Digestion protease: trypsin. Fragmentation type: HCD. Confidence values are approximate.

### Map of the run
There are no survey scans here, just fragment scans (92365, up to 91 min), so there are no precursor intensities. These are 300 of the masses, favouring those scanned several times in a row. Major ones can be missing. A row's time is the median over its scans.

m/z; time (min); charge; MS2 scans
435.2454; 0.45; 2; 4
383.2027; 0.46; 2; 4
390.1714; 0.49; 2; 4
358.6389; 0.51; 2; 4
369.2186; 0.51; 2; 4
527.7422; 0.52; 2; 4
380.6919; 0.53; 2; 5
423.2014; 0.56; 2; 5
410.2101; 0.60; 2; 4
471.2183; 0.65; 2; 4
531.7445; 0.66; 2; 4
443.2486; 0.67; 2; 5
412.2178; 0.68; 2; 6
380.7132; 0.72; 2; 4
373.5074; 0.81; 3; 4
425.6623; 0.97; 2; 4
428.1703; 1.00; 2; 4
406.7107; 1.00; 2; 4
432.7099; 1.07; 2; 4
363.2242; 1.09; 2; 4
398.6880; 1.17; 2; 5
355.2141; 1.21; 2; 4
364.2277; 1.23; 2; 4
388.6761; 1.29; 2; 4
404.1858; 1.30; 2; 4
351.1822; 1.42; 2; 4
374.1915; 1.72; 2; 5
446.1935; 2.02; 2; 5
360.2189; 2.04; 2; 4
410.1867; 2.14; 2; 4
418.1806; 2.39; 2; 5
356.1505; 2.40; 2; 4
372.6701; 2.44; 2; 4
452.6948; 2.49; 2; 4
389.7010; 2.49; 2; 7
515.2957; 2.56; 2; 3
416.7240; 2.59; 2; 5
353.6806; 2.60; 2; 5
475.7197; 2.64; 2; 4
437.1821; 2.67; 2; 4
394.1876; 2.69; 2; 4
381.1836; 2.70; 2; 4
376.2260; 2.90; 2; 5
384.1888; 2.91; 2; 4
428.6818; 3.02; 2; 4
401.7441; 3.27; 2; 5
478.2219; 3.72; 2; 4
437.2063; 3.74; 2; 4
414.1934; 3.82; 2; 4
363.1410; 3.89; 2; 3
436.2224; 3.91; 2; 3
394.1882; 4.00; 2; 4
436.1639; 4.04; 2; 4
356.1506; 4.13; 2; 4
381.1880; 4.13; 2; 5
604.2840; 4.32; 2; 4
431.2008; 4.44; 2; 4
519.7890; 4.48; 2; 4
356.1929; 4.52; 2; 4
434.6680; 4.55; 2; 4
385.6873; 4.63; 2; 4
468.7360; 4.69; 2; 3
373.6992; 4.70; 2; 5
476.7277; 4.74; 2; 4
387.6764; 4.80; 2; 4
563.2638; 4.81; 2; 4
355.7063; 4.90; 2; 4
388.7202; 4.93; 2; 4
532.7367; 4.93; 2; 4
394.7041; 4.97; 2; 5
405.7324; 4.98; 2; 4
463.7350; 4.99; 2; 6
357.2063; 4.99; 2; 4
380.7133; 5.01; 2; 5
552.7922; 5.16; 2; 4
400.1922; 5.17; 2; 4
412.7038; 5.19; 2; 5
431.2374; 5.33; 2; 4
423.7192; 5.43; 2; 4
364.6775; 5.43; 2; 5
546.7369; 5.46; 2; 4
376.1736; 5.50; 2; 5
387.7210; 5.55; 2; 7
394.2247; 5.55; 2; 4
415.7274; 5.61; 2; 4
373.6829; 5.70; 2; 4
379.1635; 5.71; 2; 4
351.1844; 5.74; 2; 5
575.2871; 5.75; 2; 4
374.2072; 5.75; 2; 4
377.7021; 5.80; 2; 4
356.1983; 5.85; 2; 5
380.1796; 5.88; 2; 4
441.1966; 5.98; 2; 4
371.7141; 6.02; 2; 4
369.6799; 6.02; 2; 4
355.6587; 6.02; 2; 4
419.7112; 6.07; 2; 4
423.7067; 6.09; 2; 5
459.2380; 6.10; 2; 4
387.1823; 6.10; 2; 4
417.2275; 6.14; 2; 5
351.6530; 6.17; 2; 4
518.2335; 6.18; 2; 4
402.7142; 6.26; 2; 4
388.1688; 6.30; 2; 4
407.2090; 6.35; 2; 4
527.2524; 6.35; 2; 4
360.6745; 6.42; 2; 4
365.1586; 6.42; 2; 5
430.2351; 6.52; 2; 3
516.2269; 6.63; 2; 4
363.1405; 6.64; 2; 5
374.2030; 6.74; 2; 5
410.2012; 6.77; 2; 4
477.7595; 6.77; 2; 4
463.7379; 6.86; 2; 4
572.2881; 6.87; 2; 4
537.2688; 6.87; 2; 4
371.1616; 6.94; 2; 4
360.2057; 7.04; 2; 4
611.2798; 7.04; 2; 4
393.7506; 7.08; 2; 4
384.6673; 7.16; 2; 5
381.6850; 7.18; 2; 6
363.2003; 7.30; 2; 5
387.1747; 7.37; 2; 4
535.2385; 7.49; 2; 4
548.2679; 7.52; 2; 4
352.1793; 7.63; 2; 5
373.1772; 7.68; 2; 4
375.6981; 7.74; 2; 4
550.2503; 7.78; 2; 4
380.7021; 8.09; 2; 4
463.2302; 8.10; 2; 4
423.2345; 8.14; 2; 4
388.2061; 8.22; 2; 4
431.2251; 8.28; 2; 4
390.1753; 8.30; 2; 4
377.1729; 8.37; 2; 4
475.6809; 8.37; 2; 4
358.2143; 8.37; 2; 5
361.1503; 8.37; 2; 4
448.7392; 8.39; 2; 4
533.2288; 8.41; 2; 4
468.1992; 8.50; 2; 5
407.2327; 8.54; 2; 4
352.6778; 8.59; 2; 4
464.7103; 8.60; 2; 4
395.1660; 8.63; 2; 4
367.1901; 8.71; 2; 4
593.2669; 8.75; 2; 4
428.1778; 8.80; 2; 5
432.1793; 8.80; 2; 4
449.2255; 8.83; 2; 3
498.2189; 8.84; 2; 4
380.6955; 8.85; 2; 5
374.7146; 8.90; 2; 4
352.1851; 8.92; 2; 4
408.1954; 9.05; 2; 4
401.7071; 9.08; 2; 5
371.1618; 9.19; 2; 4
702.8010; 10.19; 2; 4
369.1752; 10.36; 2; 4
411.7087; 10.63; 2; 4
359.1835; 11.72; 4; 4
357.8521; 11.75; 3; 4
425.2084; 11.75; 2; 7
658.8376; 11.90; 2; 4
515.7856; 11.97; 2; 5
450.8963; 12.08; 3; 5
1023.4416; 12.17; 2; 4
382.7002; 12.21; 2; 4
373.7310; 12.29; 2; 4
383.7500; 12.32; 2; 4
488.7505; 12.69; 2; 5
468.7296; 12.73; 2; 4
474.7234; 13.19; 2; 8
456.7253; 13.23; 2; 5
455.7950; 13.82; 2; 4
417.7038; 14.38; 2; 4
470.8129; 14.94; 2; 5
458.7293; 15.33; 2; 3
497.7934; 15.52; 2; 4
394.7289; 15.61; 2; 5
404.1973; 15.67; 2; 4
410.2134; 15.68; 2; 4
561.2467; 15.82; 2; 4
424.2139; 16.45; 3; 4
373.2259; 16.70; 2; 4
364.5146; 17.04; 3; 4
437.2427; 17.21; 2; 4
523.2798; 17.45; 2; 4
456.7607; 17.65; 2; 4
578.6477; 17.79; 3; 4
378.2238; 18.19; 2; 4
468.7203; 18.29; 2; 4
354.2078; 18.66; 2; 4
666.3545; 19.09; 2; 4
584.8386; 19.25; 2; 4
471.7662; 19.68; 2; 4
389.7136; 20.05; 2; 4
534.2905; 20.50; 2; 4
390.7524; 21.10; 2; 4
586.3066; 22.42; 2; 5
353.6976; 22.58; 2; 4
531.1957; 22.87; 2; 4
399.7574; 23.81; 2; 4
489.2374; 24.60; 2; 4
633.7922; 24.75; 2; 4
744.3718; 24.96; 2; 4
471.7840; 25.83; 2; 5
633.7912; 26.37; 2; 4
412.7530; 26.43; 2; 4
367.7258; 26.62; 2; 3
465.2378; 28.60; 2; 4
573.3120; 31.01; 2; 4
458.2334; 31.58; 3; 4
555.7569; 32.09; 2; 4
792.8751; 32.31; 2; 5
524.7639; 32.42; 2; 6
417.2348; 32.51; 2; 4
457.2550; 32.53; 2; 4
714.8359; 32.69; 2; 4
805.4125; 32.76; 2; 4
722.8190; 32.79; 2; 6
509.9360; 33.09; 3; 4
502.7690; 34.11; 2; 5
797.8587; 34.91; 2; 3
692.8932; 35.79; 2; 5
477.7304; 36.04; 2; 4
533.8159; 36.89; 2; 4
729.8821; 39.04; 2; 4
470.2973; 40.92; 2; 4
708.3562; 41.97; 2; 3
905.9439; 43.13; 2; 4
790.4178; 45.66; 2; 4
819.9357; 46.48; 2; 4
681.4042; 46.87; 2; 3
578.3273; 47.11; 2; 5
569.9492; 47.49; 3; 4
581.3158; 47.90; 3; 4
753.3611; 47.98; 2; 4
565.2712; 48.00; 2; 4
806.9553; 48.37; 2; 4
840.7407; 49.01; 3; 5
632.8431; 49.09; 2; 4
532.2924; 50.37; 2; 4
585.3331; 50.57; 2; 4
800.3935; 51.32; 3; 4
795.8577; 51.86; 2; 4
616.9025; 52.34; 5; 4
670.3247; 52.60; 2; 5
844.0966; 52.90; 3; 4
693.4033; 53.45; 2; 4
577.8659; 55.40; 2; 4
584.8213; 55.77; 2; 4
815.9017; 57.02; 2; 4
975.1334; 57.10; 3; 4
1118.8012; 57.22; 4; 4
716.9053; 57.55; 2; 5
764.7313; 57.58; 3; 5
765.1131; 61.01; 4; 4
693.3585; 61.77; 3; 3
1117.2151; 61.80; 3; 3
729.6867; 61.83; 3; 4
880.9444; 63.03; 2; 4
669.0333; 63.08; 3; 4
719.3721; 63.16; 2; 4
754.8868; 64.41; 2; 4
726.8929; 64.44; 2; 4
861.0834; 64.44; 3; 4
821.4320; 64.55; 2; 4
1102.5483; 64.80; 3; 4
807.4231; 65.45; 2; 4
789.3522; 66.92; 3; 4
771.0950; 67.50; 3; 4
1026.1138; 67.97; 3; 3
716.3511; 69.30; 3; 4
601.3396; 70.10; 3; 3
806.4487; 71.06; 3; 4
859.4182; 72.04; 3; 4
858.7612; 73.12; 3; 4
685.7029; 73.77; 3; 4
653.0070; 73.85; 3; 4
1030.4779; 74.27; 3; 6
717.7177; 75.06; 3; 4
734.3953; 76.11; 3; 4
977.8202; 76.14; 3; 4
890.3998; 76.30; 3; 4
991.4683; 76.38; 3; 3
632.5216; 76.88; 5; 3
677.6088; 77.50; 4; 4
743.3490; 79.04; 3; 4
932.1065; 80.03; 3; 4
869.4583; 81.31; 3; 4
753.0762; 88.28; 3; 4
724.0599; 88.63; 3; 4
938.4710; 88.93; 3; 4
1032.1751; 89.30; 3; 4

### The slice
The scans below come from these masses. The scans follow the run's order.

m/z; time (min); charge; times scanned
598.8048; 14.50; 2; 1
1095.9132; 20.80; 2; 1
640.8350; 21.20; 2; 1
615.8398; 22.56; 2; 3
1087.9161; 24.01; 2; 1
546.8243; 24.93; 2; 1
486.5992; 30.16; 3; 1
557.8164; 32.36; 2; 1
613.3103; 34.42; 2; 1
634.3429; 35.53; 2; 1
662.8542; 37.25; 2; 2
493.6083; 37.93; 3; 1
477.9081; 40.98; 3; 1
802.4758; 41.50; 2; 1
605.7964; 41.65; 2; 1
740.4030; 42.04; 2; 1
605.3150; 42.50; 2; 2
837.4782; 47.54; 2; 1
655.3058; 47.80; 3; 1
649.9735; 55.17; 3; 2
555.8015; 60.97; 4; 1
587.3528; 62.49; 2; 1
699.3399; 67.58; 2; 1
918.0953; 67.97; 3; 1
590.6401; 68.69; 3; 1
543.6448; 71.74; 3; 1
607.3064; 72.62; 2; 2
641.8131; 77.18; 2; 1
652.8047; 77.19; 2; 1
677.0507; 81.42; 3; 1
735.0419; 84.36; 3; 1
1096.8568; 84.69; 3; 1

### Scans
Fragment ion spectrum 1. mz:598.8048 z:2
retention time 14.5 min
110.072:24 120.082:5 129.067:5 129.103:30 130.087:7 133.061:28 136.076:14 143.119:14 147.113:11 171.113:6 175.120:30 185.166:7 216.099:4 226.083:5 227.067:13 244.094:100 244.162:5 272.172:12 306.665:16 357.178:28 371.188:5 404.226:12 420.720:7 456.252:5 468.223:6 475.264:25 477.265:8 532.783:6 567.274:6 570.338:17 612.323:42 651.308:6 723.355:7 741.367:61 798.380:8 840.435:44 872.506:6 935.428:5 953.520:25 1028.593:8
What each peak is: 175.120 is y1, 404.226 is y4, 475.264 is y5, 612.323 is y6, 306.665 is y6++, 741.367 is y7, 371.188 is y7++, 840.435 is y8, 420.720 is y8++, 953.520 is y9, 477.265 is y9++, 244.094 is b2, 357.178 is b3, 456.252 is b4, 723.355 is y7-H2O, 532.783 is y10-NH3++, 226.083 is b2-H2O, 227.067 is b2-NH3, 567.274 is b5-H2O, 216.099 is a2, 110.072 is H immonium
Hits:
- DQLVEHASAAR, probability 0.99

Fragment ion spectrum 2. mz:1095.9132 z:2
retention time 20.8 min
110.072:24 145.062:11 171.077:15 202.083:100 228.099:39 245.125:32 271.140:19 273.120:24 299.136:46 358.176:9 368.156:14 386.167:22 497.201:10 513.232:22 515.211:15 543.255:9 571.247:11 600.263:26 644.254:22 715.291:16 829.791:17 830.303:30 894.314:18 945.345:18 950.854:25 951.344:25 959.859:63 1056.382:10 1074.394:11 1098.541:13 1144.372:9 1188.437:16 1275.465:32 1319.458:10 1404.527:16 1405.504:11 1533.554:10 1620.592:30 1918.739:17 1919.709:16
What each peak is: 513.232 is y4, 600.263 is y5, 715.291 is y6, 945.345 is y8, 1074.394 is y9, 1188.437 is y10, 1275.465 is y11, 1404.527 is y12, 1533.554 is y13, 1620.592 is y14, 1918.739 is y18, 959.859 is y18++, 145.062 is b2, 202.083 is b3, 273.120 is b4, 386.167 is b5, 571.247 is b8, 1056.382 is y9-H2O, 950.854 is y18-H2O++, 951.344 is y18-NH3++, 368.156 is b5-H2O, 245.125 is a4, 358.176 is a5, 543.255 is a8, 171.077 is int P(+15.99)G, 228.099 is int P(+15.99)GG, 299.136 is int GGAP(+15.99), 515.211 is int P(+15.99)GGASE, 110.072 is H immonium
Hits:
- SGGAP(+15.99)GGASEESNEDDDSHDEL, probability 0.90

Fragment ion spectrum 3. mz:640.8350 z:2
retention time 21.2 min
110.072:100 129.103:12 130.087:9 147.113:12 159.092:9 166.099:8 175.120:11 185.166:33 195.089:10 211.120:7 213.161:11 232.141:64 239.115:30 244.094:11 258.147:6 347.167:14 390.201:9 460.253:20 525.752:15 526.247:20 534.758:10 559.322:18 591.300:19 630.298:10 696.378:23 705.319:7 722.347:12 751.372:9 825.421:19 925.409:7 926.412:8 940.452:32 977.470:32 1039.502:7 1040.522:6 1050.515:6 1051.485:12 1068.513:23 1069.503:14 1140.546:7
What each peak is: 175.120 is y1, 232.141 is y2, 347.167 is y3, 460.253 is y4, 559.322 is y5, 696.378 is y6, 825.421 is y7, 940.452 is y8, 1068.513 is y9, 534.758 is y9++, 591.300 is y10++, 213.161 is b2, 722.347 is b6, 1051.485 is y9-NH3, 525.752 is y9-H2O++, 526.247 is y9-NH3++, 705.319 is b6-NH3, 185.166 is a2, 244.094 is int QD, 110.072 is H immonium
Hits:
- VLQDEHVIDGR, probability 0.99

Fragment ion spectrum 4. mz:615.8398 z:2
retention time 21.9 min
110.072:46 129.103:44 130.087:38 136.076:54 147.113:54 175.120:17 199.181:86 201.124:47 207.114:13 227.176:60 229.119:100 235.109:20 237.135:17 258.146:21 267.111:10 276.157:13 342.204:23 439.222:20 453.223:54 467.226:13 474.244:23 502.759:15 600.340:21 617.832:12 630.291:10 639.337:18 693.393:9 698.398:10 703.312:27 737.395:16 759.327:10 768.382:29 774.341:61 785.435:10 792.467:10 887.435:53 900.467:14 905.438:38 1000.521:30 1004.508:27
What each peak is: 147.113 is y1, 276.157 is y2, 439.222 is y3, 639.337 is y5, 768.382 is y6, 905.438 is y7, 453.223 is y7++, 1004.508 is y8, 502.759 is y8++, 227.176 is b2, 693.393 is b6, 792.467 is b7, 129.103 is y1-H2O, 130.087 is y1-NH3, 258.146 is y2-H2O, 887.435 is y7-H2O, 199.181 is a2, 201.124 is int TV, 237.135 is int VH, 267.111 is int HE, 467.226 is int VHET, 110.072 is H immonium, 136.076 is Y immonium
Hits:
- LLVHETVYEK, probability 0.90
- LLVHESIYEK, probability 0.05
Probably co-isolated: VEIIANDQGNR, 2+, precursor 614.82. Ions: 175.120 is y1, 229.119 is b2, 342.204 is b3, 474.244 is y4, 703.312 is y6, 1000.521 is y9

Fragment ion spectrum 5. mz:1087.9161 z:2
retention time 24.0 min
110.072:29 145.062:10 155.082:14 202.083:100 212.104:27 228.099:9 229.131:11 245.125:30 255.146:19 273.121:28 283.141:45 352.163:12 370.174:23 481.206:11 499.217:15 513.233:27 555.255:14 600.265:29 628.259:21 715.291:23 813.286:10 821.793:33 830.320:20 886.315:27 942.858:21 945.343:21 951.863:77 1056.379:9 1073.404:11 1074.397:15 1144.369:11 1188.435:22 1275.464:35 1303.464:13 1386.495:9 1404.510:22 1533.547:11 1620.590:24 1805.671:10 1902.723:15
Relative to scan 2, this peptide measures about 15.99 Da lighter. Shared peaks include that scan's y6, y8, y9, y10, y11, y12, y13 and y14. Shifted by that mass, divided by the ion's charge: that scan's b5 to 370.174, b8 to 555.255, y18 to 1902.723, y18++ to 951.863.
What each peak is: 513.233 is y4, 600.265 is y5, 715.291 is y6, 830.320 is y7, 945.343 is y8, 1074.397 is y9, 1188.435 is y10, 1275.464 is y11, 1404.510 is y12, 1533.547 is y13, 1620.590 is y14, 1805.671 is y17, 1902.723 is y18, 951.863 is y18++, 145.062 is b2, 202.083 is b3, 273.121 is b4, 370.174 is b5, 555.255 is b8, 1056.379 is y9-H2O, 1386.495 is y12-H2O, 942.858 is y18-H2O++, 352.163 is b5-H2O, 245.125 is a4, 155.082 is int PG, 212.104 is int PGG, 283.141 is int GGAP, 499.217 is int PGGASE, 110.072 is H immonium
Hits:
- SGGAPGGASEESNEDDDSHDEL, probability 0.99

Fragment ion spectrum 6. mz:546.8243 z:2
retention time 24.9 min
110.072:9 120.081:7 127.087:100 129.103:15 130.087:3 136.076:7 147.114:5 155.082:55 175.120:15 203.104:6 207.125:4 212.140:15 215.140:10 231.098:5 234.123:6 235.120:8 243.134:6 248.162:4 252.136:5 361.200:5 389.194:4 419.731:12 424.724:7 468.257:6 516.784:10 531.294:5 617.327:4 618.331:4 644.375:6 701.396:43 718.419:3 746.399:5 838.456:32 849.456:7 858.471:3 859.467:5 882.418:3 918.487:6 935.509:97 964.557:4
What each peak is: 147.114 is y1, 248.162 is y2, 964.557 is y9, 129.103 is y1-H2O, 130.087 is y1-NH3, 120.081 is F immonium
Hits:
- KGVSINFVTK, probability 0.90

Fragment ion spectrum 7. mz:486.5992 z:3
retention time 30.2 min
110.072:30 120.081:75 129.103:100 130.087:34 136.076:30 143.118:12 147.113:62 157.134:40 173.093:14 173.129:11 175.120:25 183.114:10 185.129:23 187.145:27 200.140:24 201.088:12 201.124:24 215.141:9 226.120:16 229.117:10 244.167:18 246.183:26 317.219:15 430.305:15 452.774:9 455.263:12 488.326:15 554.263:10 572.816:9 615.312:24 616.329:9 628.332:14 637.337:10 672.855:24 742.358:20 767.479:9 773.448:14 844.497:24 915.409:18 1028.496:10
What each peak is: 147.113 is y1, 246.183 is y2, 317.219 is y3, 430.305 is y4, 773.448 is y7, 572.816 is y11++, 637.337 is y12++, 672.855 is y13++, 185.129 is b2, 1028.496 is b10, 129.103 is y1-H2O, 130.087 is y1-NH3, 628.332 is y12-H2O++, 157.134 is a2
Hits:
- IAEGDKADIDLAVK, probability 0.99

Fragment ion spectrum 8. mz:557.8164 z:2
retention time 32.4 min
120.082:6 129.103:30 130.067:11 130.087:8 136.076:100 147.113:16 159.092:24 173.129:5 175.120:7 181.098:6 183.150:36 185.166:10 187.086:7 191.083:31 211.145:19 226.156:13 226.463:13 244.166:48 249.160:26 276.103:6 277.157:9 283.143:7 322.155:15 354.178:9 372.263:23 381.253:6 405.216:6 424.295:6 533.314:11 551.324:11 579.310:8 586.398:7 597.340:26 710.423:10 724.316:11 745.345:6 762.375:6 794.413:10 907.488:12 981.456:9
What each peak is: 147.113 is y1, 244.166 is y2, 597.340 is y6, 710.423 is y7, 277.157 is b2, 405.216 is b3, 129.103 is y1-H2O, 130.087 is y1-NH3, 226.156 is y2-H2O, 249.160 is a2, 283.143 is int PAN, 354.178 is int PANA, 136.076 is Y immonium
Hits:
- YLQLPANAPK, probability 0.99

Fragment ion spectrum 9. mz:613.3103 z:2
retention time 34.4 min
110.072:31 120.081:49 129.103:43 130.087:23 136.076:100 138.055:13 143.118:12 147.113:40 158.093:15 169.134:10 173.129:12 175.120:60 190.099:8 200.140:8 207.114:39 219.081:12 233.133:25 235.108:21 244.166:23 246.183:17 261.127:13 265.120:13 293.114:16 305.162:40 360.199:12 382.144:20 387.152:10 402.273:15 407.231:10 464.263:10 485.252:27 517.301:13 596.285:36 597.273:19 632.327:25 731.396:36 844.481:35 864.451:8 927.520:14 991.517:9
What each peak is: 147.113 is y1, 246.183 is y2, 402.273 is y4, 517.301 is y5, 632.327 is y6, 731.396 is y7, 844.481 is y8, 991.517 is y9, 235.108 is b2, 382.144 is b3, 129.103 is y1-H2O, 130.087 is y1-NH3, 927.520 is y9-CH4SO, 207.114 is a2, 219.081 is int AM(+15.99), 233.133 is int M(+15.99)L-CO, 261.127 is int M(+15.99)L, 360.199 is int M(+15.99)LV, 387.152 is int VDDG, 136.076 is Y immonium
Hits:
- YAM(+15.99)LVDDGVVK, probability 0.99

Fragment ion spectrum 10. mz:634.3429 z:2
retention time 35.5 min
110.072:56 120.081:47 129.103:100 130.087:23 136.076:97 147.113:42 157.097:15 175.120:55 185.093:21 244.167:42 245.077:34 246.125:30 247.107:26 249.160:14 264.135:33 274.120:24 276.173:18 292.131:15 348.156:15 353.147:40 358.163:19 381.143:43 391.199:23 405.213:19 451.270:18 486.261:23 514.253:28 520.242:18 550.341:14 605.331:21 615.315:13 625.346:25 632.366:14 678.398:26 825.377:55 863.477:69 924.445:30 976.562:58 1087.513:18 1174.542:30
What each peak is: 175.120 is y1, 451.270 is y3, 550.341 is y4, 678.398 is y5, 863.477 is y7, 976.562 is y8, 292.131 is b2, 405.213 is b3, 274.120 is b2-H2O, 264.135 is a2, 625.346 is prec-H2O++, 391.199 is int QVY, 136.076 is Y immonium
Hits:
- QYLGQQVYLR, probability 0.85
- QYLGQQLYVR, probability 0.10

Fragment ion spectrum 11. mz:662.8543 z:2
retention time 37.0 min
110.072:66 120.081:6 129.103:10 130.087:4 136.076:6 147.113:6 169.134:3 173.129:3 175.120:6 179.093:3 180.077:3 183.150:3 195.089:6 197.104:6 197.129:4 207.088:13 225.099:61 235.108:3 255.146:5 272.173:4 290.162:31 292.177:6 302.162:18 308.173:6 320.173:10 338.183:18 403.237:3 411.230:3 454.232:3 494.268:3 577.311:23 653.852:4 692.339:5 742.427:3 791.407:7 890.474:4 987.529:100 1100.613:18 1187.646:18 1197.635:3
What each peak is: 175.120 is y1, 272.173 is y2, 577.311 is y5, 692.339 is y6, 791.407 is y7, 890.474 is y8, 987.529 is y9, 494.268 is y9++, 1100.613 is y10, 1187.646 is y11, 225.099 is b2, 338.183 is b3, 255.146 is y2-NH3, 207.088 is b2-H2O, 320.173 is b3-H2O, 197.104 is a2, 653.852 is prec-H2O++, 169.134 is int PV-CO, 197.129 is int PV, 235.108 is int FS, 110.072 is H immonium, 120.081 is F immonium
Hits:
- HSIPVVDFSAPR, probability 0.99

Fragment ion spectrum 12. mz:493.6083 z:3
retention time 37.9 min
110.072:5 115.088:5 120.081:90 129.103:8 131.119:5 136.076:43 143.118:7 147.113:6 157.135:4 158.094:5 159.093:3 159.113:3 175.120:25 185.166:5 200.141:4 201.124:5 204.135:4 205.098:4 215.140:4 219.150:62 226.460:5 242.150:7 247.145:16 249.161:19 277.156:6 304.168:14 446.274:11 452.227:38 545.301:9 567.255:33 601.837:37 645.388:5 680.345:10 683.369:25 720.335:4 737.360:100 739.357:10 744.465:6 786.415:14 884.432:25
What each peak is: 175.120 is y1, 446.274 is y4, 786.415 is y7, 545.301 is y9++, 601.837 is y10++, 683.369 is y11++, 277.156 is b2, 158.094 is y1-NH3, 249.161 is a2, 120.081 is F immonium, 136.076 is Y immonium
Hits:
- IYLFRPQDSAIR, probability 0.99

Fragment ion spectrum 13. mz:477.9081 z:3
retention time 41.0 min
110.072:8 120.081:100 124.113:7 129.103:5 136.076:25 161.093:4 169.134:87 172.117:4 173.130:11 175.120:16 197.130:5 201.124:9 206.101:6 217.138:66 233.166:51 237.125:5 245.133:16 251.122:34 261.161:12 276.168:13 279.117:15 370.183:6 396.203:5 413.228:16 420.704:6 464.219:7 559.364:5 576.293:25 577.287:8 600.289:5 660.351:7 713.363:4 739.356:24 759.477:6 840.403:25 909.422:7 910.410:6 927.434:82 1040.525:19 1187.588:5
What each peak is: 175.120 is y1, 276.168 is y2, 413.228 is y3, 576.293 is y4, 739.356 is y5, 370.183 is y5++, 840.403 is y6, 420.704 is y6++, 927.434 is y7, 464.219 is y7++, 1040.525 is y8, 1187.588 is y9, 245.133 is b2, 396.203 is y3-NH3, 909.422 is y7-H2O, 910.410 is y7-NH3, 217.138 is a2, 173.130 is int LS-CO, 201.124 is int LS, 233.166 is int FL-CO, 251.122 is int MF-CO, 261.161 is int FL, 279.117 is int MF, 110.072 is H immonium, 120.081 is F immonium, 136.076 is Y immonium
Hits:
- IMFLSTYYHTR, probability 0.99

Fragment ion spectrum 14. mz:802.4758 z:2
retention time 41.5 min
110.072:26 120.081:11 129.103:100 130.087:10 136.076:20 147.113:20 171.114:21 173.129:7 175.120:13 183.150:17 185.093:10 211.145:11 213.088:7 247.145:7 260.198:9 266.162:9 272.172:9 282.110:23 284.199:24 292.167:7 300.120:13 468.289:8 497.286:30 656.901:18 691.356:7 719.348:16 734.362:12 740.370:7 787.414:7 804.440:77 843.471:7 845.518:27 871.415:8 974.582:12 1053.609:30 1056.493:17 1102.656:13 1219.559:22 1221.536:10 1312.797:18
What each peak is: 147.113 is y1, 260.198 is y2, 845.518 is y7, 1102.656 is y9, 1312.797 is y11, 656.901 is y11++, 292.167 is b2, 129.103 is y1-H2O, 130.087 is y1-NH3, 120.081 is F immonium, 136.076 is Y immonium
Hits:
- KYPLKEPFVELLK, probability 0.90
Probably co-isolated: VALVYGQMNEPPGAR, 2+, precursor 801.41. Ions: 171.114 is b2, 175.120 is y1, 284.199 is b3, 497.286 is y5, 740.370 is y7, 871.415 is y8, 1056.493 is y10, 1219.559 is y11

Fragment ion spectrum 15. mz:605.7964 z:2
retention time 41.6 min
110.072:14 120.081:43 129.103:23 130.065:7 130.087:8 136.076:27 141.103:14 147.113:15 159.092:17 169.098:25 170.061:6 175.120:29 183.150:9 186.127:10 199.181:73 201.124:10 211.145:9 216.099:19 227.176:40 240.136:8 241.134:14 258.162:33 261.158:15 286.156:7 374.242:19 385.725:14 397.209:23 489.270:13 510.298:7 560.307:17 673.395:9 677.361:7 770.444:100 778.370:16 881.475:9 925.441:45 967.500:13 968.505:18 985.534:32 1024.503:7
What each peak is: 175.120 is y1, 778.370 is y7, 925.441 is y8, 1024.503 is y9, 286.156 is b2, 258.162 is a2, 120.081 is F immonium, 159.092 is W immonium
Hits:
- WVFSSSNLDR, probability 0.90
Probably co-isolated: ILSQPLADIGGK, 2+, precursor 606.35. Ions: 147.113 is y1, 227.176 is b2, 261.158 is y3, 374.242 is y4, 489.270 is y5, 560.307 is y6, 770.444 is y8, 985.534 is y10

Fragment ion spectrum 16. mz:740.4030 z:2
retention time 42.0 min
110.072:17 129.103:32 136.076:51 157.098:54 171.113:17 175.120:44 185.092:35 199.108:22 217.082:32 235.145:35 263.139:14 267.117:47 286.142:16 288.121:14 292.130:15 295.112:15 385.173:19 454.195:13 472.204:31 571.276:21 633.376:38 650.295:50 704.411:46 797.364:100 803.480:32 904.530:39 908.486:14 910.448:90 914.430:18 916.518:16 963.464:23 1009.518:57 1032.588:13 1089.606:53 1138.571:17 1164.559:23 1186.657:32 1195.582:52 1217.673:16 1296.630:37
What each peak is: 175.120 is y1, 633.376 is y5, 704.411 is y6, 803.480 is y7, 904.530 is y8, 1032.588 is y9, 1089.606 is y10, 1217.673 is y11, 263.139 is b2, 235.145 is a2, 136.076 is Y immonium
Hits:
- VYQGQTVAPITFR, probability 0.99

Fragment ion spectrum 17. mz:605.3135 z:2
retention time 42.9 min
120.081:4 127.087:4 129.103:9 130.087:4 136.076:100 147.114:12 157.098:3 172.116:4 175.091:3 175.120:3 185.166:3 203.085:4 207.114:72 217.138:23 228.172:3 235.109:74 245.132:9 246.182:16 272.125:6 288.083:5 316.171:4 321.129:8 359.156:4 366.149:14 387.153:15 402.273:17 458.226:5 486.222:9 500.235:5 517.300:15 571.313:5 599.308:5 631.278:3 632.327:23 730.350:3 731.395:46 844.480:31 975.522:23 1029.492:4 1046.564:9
Relative to scan 9, the neutral mass is about 15.99 Da lighter. Recurring here: scan 9's b2, y1, y2, y4, y5, y6, y7 and y8. Shifted by that mass: scan 9's b3 to 366.149, y9 to 975.522.
What each peak is: 147.114 is y1, 246.182 is y2, 402.273 is y4, 517.300 is y5, 632.327 is y6, 731.395 is y7, 844.480 is y8, 975.522 is y9, 1046.564 is y10, 235.109 is b2, 366.149 is b3, 129.103 is y1-H2O, 130.087 is y1-NH3, 228.172 is y2-H2O, 207.114 is a2, 157.098 is int GV, 175.091 is int AM-CO, 203.085 is int AM, 217.138 is int ML-CO, 245.132 is int ML, 272.125 is int DGV, 288.083 is int DDG, 316.171 is int AML, 387.153 is int VDDG, 136.076 is Y immonium
Hits:
- YAMLVDDGVVK, probability 0.99

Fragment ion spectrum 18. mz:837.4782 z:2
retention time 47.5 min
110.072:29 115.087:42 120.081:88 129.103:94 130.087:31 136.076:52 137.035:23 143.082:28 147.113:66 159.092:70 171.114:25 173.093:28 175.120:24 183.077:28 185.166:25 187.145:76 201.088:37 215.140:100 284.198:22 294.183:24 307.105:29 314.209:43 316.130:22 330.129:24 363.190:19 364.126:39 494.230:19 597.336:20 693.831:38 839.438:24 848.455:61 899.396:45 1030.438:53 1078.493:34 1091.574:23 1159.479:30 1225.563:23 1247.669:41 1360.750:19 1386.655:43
What each peak is: 147.113 is y1, 294.183 is y2, 848.455 is y8, 1091.574 is y10, 1247.669 is y12, 1360.750 is y13, 215.140 is b2, 314.209 is b3, 129.103 is y1-H2O, 130.087 is y1-NH3, 187.145 is a2, 120.081 is F immonium
Hits:
- TIVLGVDKPGADLTFK, probability 0.90

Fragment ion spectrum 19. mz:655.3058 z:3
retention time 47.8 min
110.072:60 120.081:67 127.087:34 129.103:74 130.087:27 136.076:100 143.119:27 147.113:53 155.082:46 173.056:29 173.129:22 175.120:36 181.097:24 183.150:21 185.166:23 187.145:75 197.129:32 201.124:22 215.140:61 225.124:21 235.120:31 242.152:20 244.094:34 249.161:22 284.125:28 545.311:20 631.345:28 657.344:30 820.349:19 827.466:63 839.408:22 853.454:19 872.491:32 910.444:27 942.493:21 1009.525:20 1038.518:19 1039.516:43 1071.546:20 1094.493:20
What each peak is: 147.113 is y1, 820.349 is y6, 173.056 is b2, 244.094 is b3, 129.103 is y1-H2O, 130.087 is y1-NH3, 242.152 is int GAL, 110.072 is H immonium, 136.076 is Y immonium
Hits:
- DGALQM(+15.99)LATNIDYEEHK, probability 0.90

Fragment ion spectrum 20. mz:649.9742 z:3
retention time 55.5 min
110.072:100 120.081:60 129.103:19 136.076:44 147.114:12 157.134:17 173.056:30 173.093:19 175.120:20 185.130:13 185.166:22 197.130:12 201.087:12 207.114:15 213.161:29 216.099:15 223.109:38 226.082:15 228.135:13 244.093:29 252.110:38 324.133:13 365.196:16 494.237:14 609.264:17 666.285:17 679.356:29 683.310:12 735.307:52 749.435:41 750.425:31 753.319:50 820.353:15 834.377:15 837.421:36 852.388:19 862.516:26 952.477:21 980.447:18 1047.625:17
Against scan 19, the neutral mass is about 15.99 Da lighter. The peaks in common include scan 19's b2, b3, y1 and y6.
What each peak is: 147.114 is y1, 207.114 is y3++, 820.353 is y6, 173.056 is b2, 244.093 is b3, 129.103 is y1-H2O, 226.082 is b3-H2O, 216.099 is a3, 110.072 is H immonium, 136.076 is Y immonium
Hits:
- DGALQMLATNIDYEEHK, probability 0.55

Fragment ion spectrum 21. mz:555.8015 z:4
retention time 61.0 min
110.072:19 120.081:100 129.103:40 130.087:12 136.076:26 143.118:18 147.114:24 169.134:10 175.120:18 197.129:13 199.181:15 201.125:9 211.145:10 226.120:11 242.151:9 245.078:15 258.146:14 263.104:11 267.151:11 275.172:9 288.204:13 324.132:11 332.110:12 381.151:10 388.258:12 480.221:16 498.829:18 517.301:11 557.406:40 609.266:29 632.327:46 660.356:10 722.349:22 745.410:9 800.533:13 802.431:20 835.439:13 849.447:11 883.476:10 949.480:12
What each peak is: 147.114 is y1, 275.172 is y2, 388.258 is y3, 517.301 is y4, 632.327 is y5, 745.410 is y6, 802.431 is y7, 324.132 is b3, 381.151 is b4, 480.221 is b5, 609.266 is b6, 722.349 is b7, 835.439 is b8, 949.480 is b9, 660.356 is b12++, 129.103 is y1-H2O, 130.087 is y1-NH3, 258.146 is y2-NH3, 242.151 is int LQ, 245.078 is int DE, 110.072 is H immonium
Hits:
- ADHGVELLNKLEVGLDELQK, probability 0.99

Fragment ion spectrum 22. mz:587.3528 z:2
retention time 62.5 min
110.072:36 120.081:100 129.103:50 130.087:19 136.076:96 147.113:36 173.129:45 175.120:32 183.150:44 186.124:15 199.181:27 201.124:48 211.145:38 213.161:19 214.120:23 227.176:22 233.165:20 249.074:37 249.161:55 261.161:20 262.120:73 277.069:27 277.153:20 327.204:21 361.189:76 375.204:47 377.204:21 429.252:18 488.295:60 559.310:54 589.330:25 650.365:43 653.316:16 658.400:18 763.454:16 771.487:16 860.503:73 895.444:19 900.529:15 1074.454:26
What each peak is: 175.120 is y1, 650.365 is y6, 763.454 is y7, 860.503 is y8, 201.124 is b2, 173.129 is a2, 136.076 is Y immonium
Hits:
- SLLPLYAALGR, probability 0.99

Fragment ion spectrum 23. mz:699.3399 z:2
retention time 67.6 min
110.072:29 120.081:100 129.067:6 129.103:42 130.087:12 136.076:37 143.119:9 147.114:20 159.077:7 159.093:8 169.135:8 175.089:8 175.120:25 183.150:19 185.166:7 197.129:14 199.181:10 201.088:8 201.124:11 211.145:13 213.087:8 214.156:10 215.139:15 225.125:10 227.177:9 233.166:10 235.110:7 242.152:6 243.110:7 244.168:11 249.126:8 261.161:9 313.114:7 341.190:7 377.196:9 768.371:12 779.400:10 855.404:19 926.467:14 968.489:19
What each peak is: 175.120 is y1, 768.371 is y6, 855.404 is y7, 968.489 is y8, 313.114 is b4-H2O, 159.077 is a2, 120.081 is F immonium
Hits:
- DASGVLSPFDFSR, probability 0.90

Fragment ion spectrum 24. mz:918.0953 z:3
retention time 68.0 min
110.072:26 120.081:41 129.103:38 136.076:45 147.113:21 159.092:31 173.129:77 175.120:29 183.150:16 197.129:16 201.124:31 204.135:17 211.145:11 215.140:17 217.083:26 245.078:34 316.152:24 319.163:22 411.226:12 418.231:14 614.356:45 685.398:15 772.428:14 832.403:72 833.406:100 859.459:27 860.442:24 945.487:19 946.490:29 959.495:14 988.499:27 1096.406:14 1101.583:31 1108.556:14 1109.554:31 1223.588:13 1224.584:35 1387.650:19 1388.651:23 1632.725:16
What each peak is: 147.113 is y1, 204.135 is y2, 319.163 is y3, 418.231 is y4, 614.356 is y6, 772.428 is y8, 859.459 is y9, 988.499 is y10, 1101.583 is y11, 217.083 is b2, 1096.406 is b11, 129.103 is y1-H2O, 411.226 is int PVVD, 120.081 is F immonium
Hits:
- TDSEGGFESDAVATANVLESSAPVVDGK, probability 0.90

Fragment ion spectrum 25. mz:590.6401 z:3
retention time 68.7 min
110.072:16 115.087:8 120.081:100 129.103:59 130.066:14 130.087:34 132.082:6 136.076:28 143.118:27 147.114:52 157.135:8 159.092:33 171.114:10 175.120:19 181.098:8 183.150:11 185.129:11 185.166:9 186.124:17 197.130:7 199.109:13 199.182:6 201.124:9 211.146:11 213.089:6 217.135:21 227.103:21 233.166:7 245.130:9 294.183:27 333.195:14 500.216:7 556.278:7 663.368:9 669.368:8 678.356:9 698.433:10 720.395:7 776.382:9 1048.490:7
What each peak is: 147.114 is y1, 294.183 is y2, 556.278 is y4, 669.368 is y5, 678.356 is y12++, 171.114 is b2, 129.103 is y1-H2O, 130.087 is y1-NH3, 143.118 is a2, 120.081 is F immonium
Hits:
- GLPFSAGKDDILDFFK, probability 0.90

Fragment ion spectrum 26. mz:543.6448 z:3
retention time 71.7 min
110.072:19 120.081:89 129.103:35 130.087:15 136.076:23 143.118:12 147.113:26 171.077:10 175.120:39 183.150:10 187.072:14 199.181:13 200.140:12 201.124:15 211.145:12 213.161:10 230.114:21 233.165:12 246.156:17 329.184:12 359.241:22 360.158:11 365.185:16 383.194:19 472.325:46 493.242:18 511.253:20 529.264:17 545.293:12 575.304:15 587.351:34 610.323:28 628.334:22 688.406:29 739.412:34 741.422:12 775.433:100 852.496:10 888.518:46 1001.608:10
What each peak is: 175.120 is y1, 246.156 is y2, 359.241 is y3, 472.325 is y4, 587.351 is y5, 688.406 is y6, 775.433 is y7, 888.518 is y8, 1001.608 is y9, 187.072 is b2, 529.264 is b5, 628.334 is b6, 741.422 is b7, 383.194 is b4-H2O, 511.253 is b5-H2O, 610.323 is b6-H2O, 201.124 is int IS, 213.161 is int VL, 230.114 is int TQ, 329.184 is int TQV
Hits:
- EGLTQVLISTDLLAR, probability 0.99

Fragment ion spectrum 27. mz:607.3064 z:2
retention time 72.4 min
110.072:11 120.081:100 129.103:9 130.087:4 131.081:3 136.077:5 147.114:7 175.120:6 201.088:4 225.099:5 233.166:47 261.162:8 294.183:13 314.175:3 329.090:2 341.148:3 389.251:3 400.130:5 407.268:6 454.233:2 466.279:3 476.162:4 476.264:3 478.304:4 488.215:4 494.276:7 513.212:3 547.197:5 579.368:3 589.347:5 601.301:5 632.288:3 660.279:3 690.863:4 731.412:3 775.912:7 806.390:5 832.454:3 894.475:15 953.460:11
What each peak is: none made
Hits: no confident match

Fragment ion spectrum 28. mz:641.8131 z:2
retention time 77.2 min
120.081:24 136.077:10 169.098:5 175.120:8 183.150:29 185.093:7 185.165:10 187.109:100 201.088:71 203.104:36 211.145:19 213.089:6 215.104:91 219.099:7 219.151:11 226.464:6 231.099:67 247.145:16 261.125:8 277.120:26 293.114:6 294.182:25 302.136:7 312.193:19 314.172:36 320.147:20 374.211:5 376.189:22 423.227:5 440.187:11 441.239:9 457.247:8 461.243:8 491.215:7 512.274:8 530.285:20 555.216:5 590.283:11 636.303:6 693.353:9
What each peak is: 219.099 is y2, 320.147 is y3, 530.285 is y5, 693.353 is y6, 215.104 is b2, 314.172 is b3, 461.243 is b4, 590.283 is b5, 201.088 is y2-H2O, 302.136 is y3-H2O, 512.274 is y5-H2O, 187.109 is a2, 183.150 is int PI-CO, 203.104 is int TE-CO, 211.145 is int PI, 213.089 is int TE-H2O, 219.151 is int VF-CO, 231.099 is int TE, 247.145 is int VF, 261.125 is int YP, 277.120 is int FE, 293.114 is int EY, 294.182 is int PIT-H2O, 312.193 is int PIT, 374.211 is int YPI, 376.189 is int VFE, 440.187 is int FEY, 441.239 is int PITE, 120.081 is F immonium, 136.077 is Y immonium
Hits:
- DVVFEYPITEA, probability 0.99

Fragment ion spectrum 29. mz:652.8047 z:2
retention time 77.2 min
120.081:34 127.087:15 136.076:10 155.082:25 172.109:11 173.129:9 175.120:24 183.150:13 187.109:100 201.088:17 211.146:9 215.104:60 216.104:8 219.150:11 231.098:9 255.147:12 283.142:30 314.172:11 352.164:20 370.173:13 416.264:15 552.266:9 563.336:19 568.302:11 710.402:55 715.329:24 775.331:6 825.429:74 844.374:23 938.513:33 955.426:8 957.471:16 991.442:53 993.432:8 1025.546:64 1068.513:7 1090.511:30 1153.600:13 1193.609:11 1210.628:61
Compared with scan 28, this peptide measures about 21.98 Da heavier. The peaks in common include scan 28's b2 and b3. Moved by the same mass: that scan's y5 to 552.266, y6 to 715.329.
What each peak is: 552.266 is y5, 715.329 is y6, 844.374 is y7, 991.442 is y8, 1090.511 is y9, 215.104 is b2, 314.172 is b3, 187.109 is a2, 120.081 is F immonium, 136.076 is Y immonium
Hits:
- DVVFEYPITEA, carrying a sodium ion in place of a proton (+21.982 Da) at an undetermined site, probability 0.90

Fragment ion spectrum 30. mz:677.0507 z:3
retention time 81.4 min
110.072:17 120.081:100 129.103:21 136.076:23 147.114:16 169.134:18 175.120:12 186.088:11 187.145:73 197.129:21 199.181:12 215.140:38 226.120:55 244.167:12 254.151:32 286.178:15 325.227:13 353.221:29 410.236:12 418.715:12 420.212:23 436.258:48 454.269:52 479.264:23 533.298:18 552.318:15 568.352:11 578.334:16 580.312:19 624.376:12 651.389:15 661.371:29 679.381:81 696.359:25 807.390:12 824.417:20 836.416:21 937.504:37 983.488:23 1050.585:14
What each peak is: 147.114 is y1, 420.212 is y4, 533.298 is y5, 696.359 is y6, 824.417 is y7, 937.504 is y8, 1050.585 is y9, 215.140 is b2, 286.178 is b3, 624.376 is b7, 129.103 is y1-H2O, 807.390 is y7-NH3, 552.318 is y10-H2O++, 197.129 is b2-H2O, 187.145 is a2, 136.076 is Y immonium
Hits:
- TLAAAPVVANAIIQYLGSEK, probability 0.99

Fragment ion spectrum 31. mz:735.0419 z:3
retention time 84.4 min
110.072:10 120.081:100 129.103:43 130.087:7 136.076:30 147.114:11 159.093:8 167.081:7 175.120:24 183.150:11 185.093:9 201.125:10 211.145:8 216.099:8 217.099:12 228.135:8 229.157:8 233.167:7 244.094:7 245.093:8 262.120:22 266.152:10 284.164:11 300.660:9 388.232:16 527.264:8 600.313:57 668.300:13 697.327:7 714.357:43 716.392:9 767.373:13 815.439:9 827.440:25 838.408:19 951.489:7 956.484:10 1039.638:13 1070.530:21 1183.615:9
What each peak is: 175.120 is y1, 388.232 is y3, 600.313 is y5, 300.660 is y5++, 714.357 is y6, 827.440 is y7, 956.484 is y8, 1070.530 is y9, 1183.615 is y10, 262.120 is b2, 697.327 is y6-NH3, 245.093 is b2-NH3, 527.264 is b5-H2O, 167.081 is int PS-H2O, 185.093 is int PS, 216.099 is int QS, 228.135 is int LN, 244.094 is int NE, 266.152 is int PSV-H2O, 284.164 is int PSV, 120.081 is F immonium
Hits:
- FNPSVIQSFLNELNPDNVR, probability 0.99

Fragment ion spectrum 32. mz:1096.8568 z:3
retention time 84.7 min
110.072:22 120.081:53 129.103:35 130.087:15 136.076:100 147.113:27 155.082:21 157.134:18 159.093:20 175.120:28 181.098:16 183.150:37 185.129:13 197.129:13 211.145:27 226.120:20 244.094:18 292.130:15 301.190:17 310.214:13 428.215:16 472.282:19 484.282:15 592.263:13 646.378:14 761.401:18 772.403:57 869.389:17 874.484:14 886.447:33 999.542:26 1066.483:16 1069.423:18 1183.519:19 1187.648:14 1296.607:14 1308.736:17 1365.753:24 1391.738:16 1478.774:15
What each peak is: 175.120 is y1, 646.378 is y5, 761.401 is y6, 874.484 is y7, 1187.648 is y10, 1391.738 is y12, 1478.774 is y13, 869.389 is b9, 1183.519 is b12, 592.263 is b12++, 1296.607 is b13, 292.130 is int SGF, 428.215 is int DQAI, 110.072 is H immonium, 120.081 is F immonium
Hits:
- HIGTQSGGMDQAIS(-18.01)VM(+15.99)AQSGFAELIDFNPIR, probability 0.35

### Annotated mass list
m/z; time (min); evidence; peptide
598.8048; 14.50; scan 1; DQLVEHASAAR
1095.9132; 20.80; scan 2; SGGAP(+15.99)GGASEESNEDDDSHDEL
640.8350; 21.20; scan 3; VLQDEHVIDGR
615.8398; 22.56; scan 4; LLVHETVYEK
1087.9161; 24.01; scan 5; SGGAPGGASEESNEDDDSHDEL
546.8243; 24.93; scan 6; KGVSINFVTK
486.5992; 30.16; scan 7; IAEGDKADIDLAVK
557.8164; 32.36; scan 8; YLQLPANAPK
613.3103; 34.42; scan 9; YAM(+15.99)LVDDGVVK
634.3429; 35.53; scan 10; QYLGQQVYLR
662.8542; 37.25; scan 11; HSIPVVDFSAPR
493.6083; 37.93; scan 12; IYLFRPQDSAIR
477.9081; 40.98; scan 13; IMFLSTYYHTR
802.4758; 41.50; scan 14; KYPLKEPFVELLK
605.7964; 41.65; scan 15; WVFSSSNLDR
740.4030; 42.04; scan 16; VYQGQTVAPITFR
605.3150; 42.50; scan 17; YAMLVDDGVVK
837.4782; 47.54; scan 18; TIVLGVDKPGADLTFK
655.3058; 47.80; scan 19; DGALQM(+15.99)LATNIDYEEHK
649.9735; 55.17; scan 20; DGALQMLATNIDYEEHK (uncertain)
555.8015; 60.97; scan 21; ADHGVELLNKLEVGLDELQK
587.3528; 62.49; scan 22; SLLPLYAALGR
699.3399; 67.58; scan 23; DASGVLSPFDFSR
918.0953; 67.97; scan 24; TDSEGGFESDAVATANVLESSAPVVDGK
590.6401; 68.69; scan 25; GLPFSAGKDDILDFFK
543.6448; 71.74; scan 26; EGLTQVLISTDLLAR
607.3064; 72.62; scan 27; unknown
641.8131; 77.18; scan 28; DVVFEYPITEA
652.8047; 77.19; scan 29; DVVFEYPITEA and a sodium ion in place of a proton (+21.982 Da), position not fixed by the fragments
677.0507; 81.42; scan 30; TLAAAPVVANAIIQYLGSEK
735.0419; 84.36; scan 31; FNPSVIQSFLNELNPDNVR
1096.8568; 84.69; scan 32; HIGTQSGGMDQAIS(-18.01)VM(+15.99)AQSGFAELIDFNPIR (only a guess)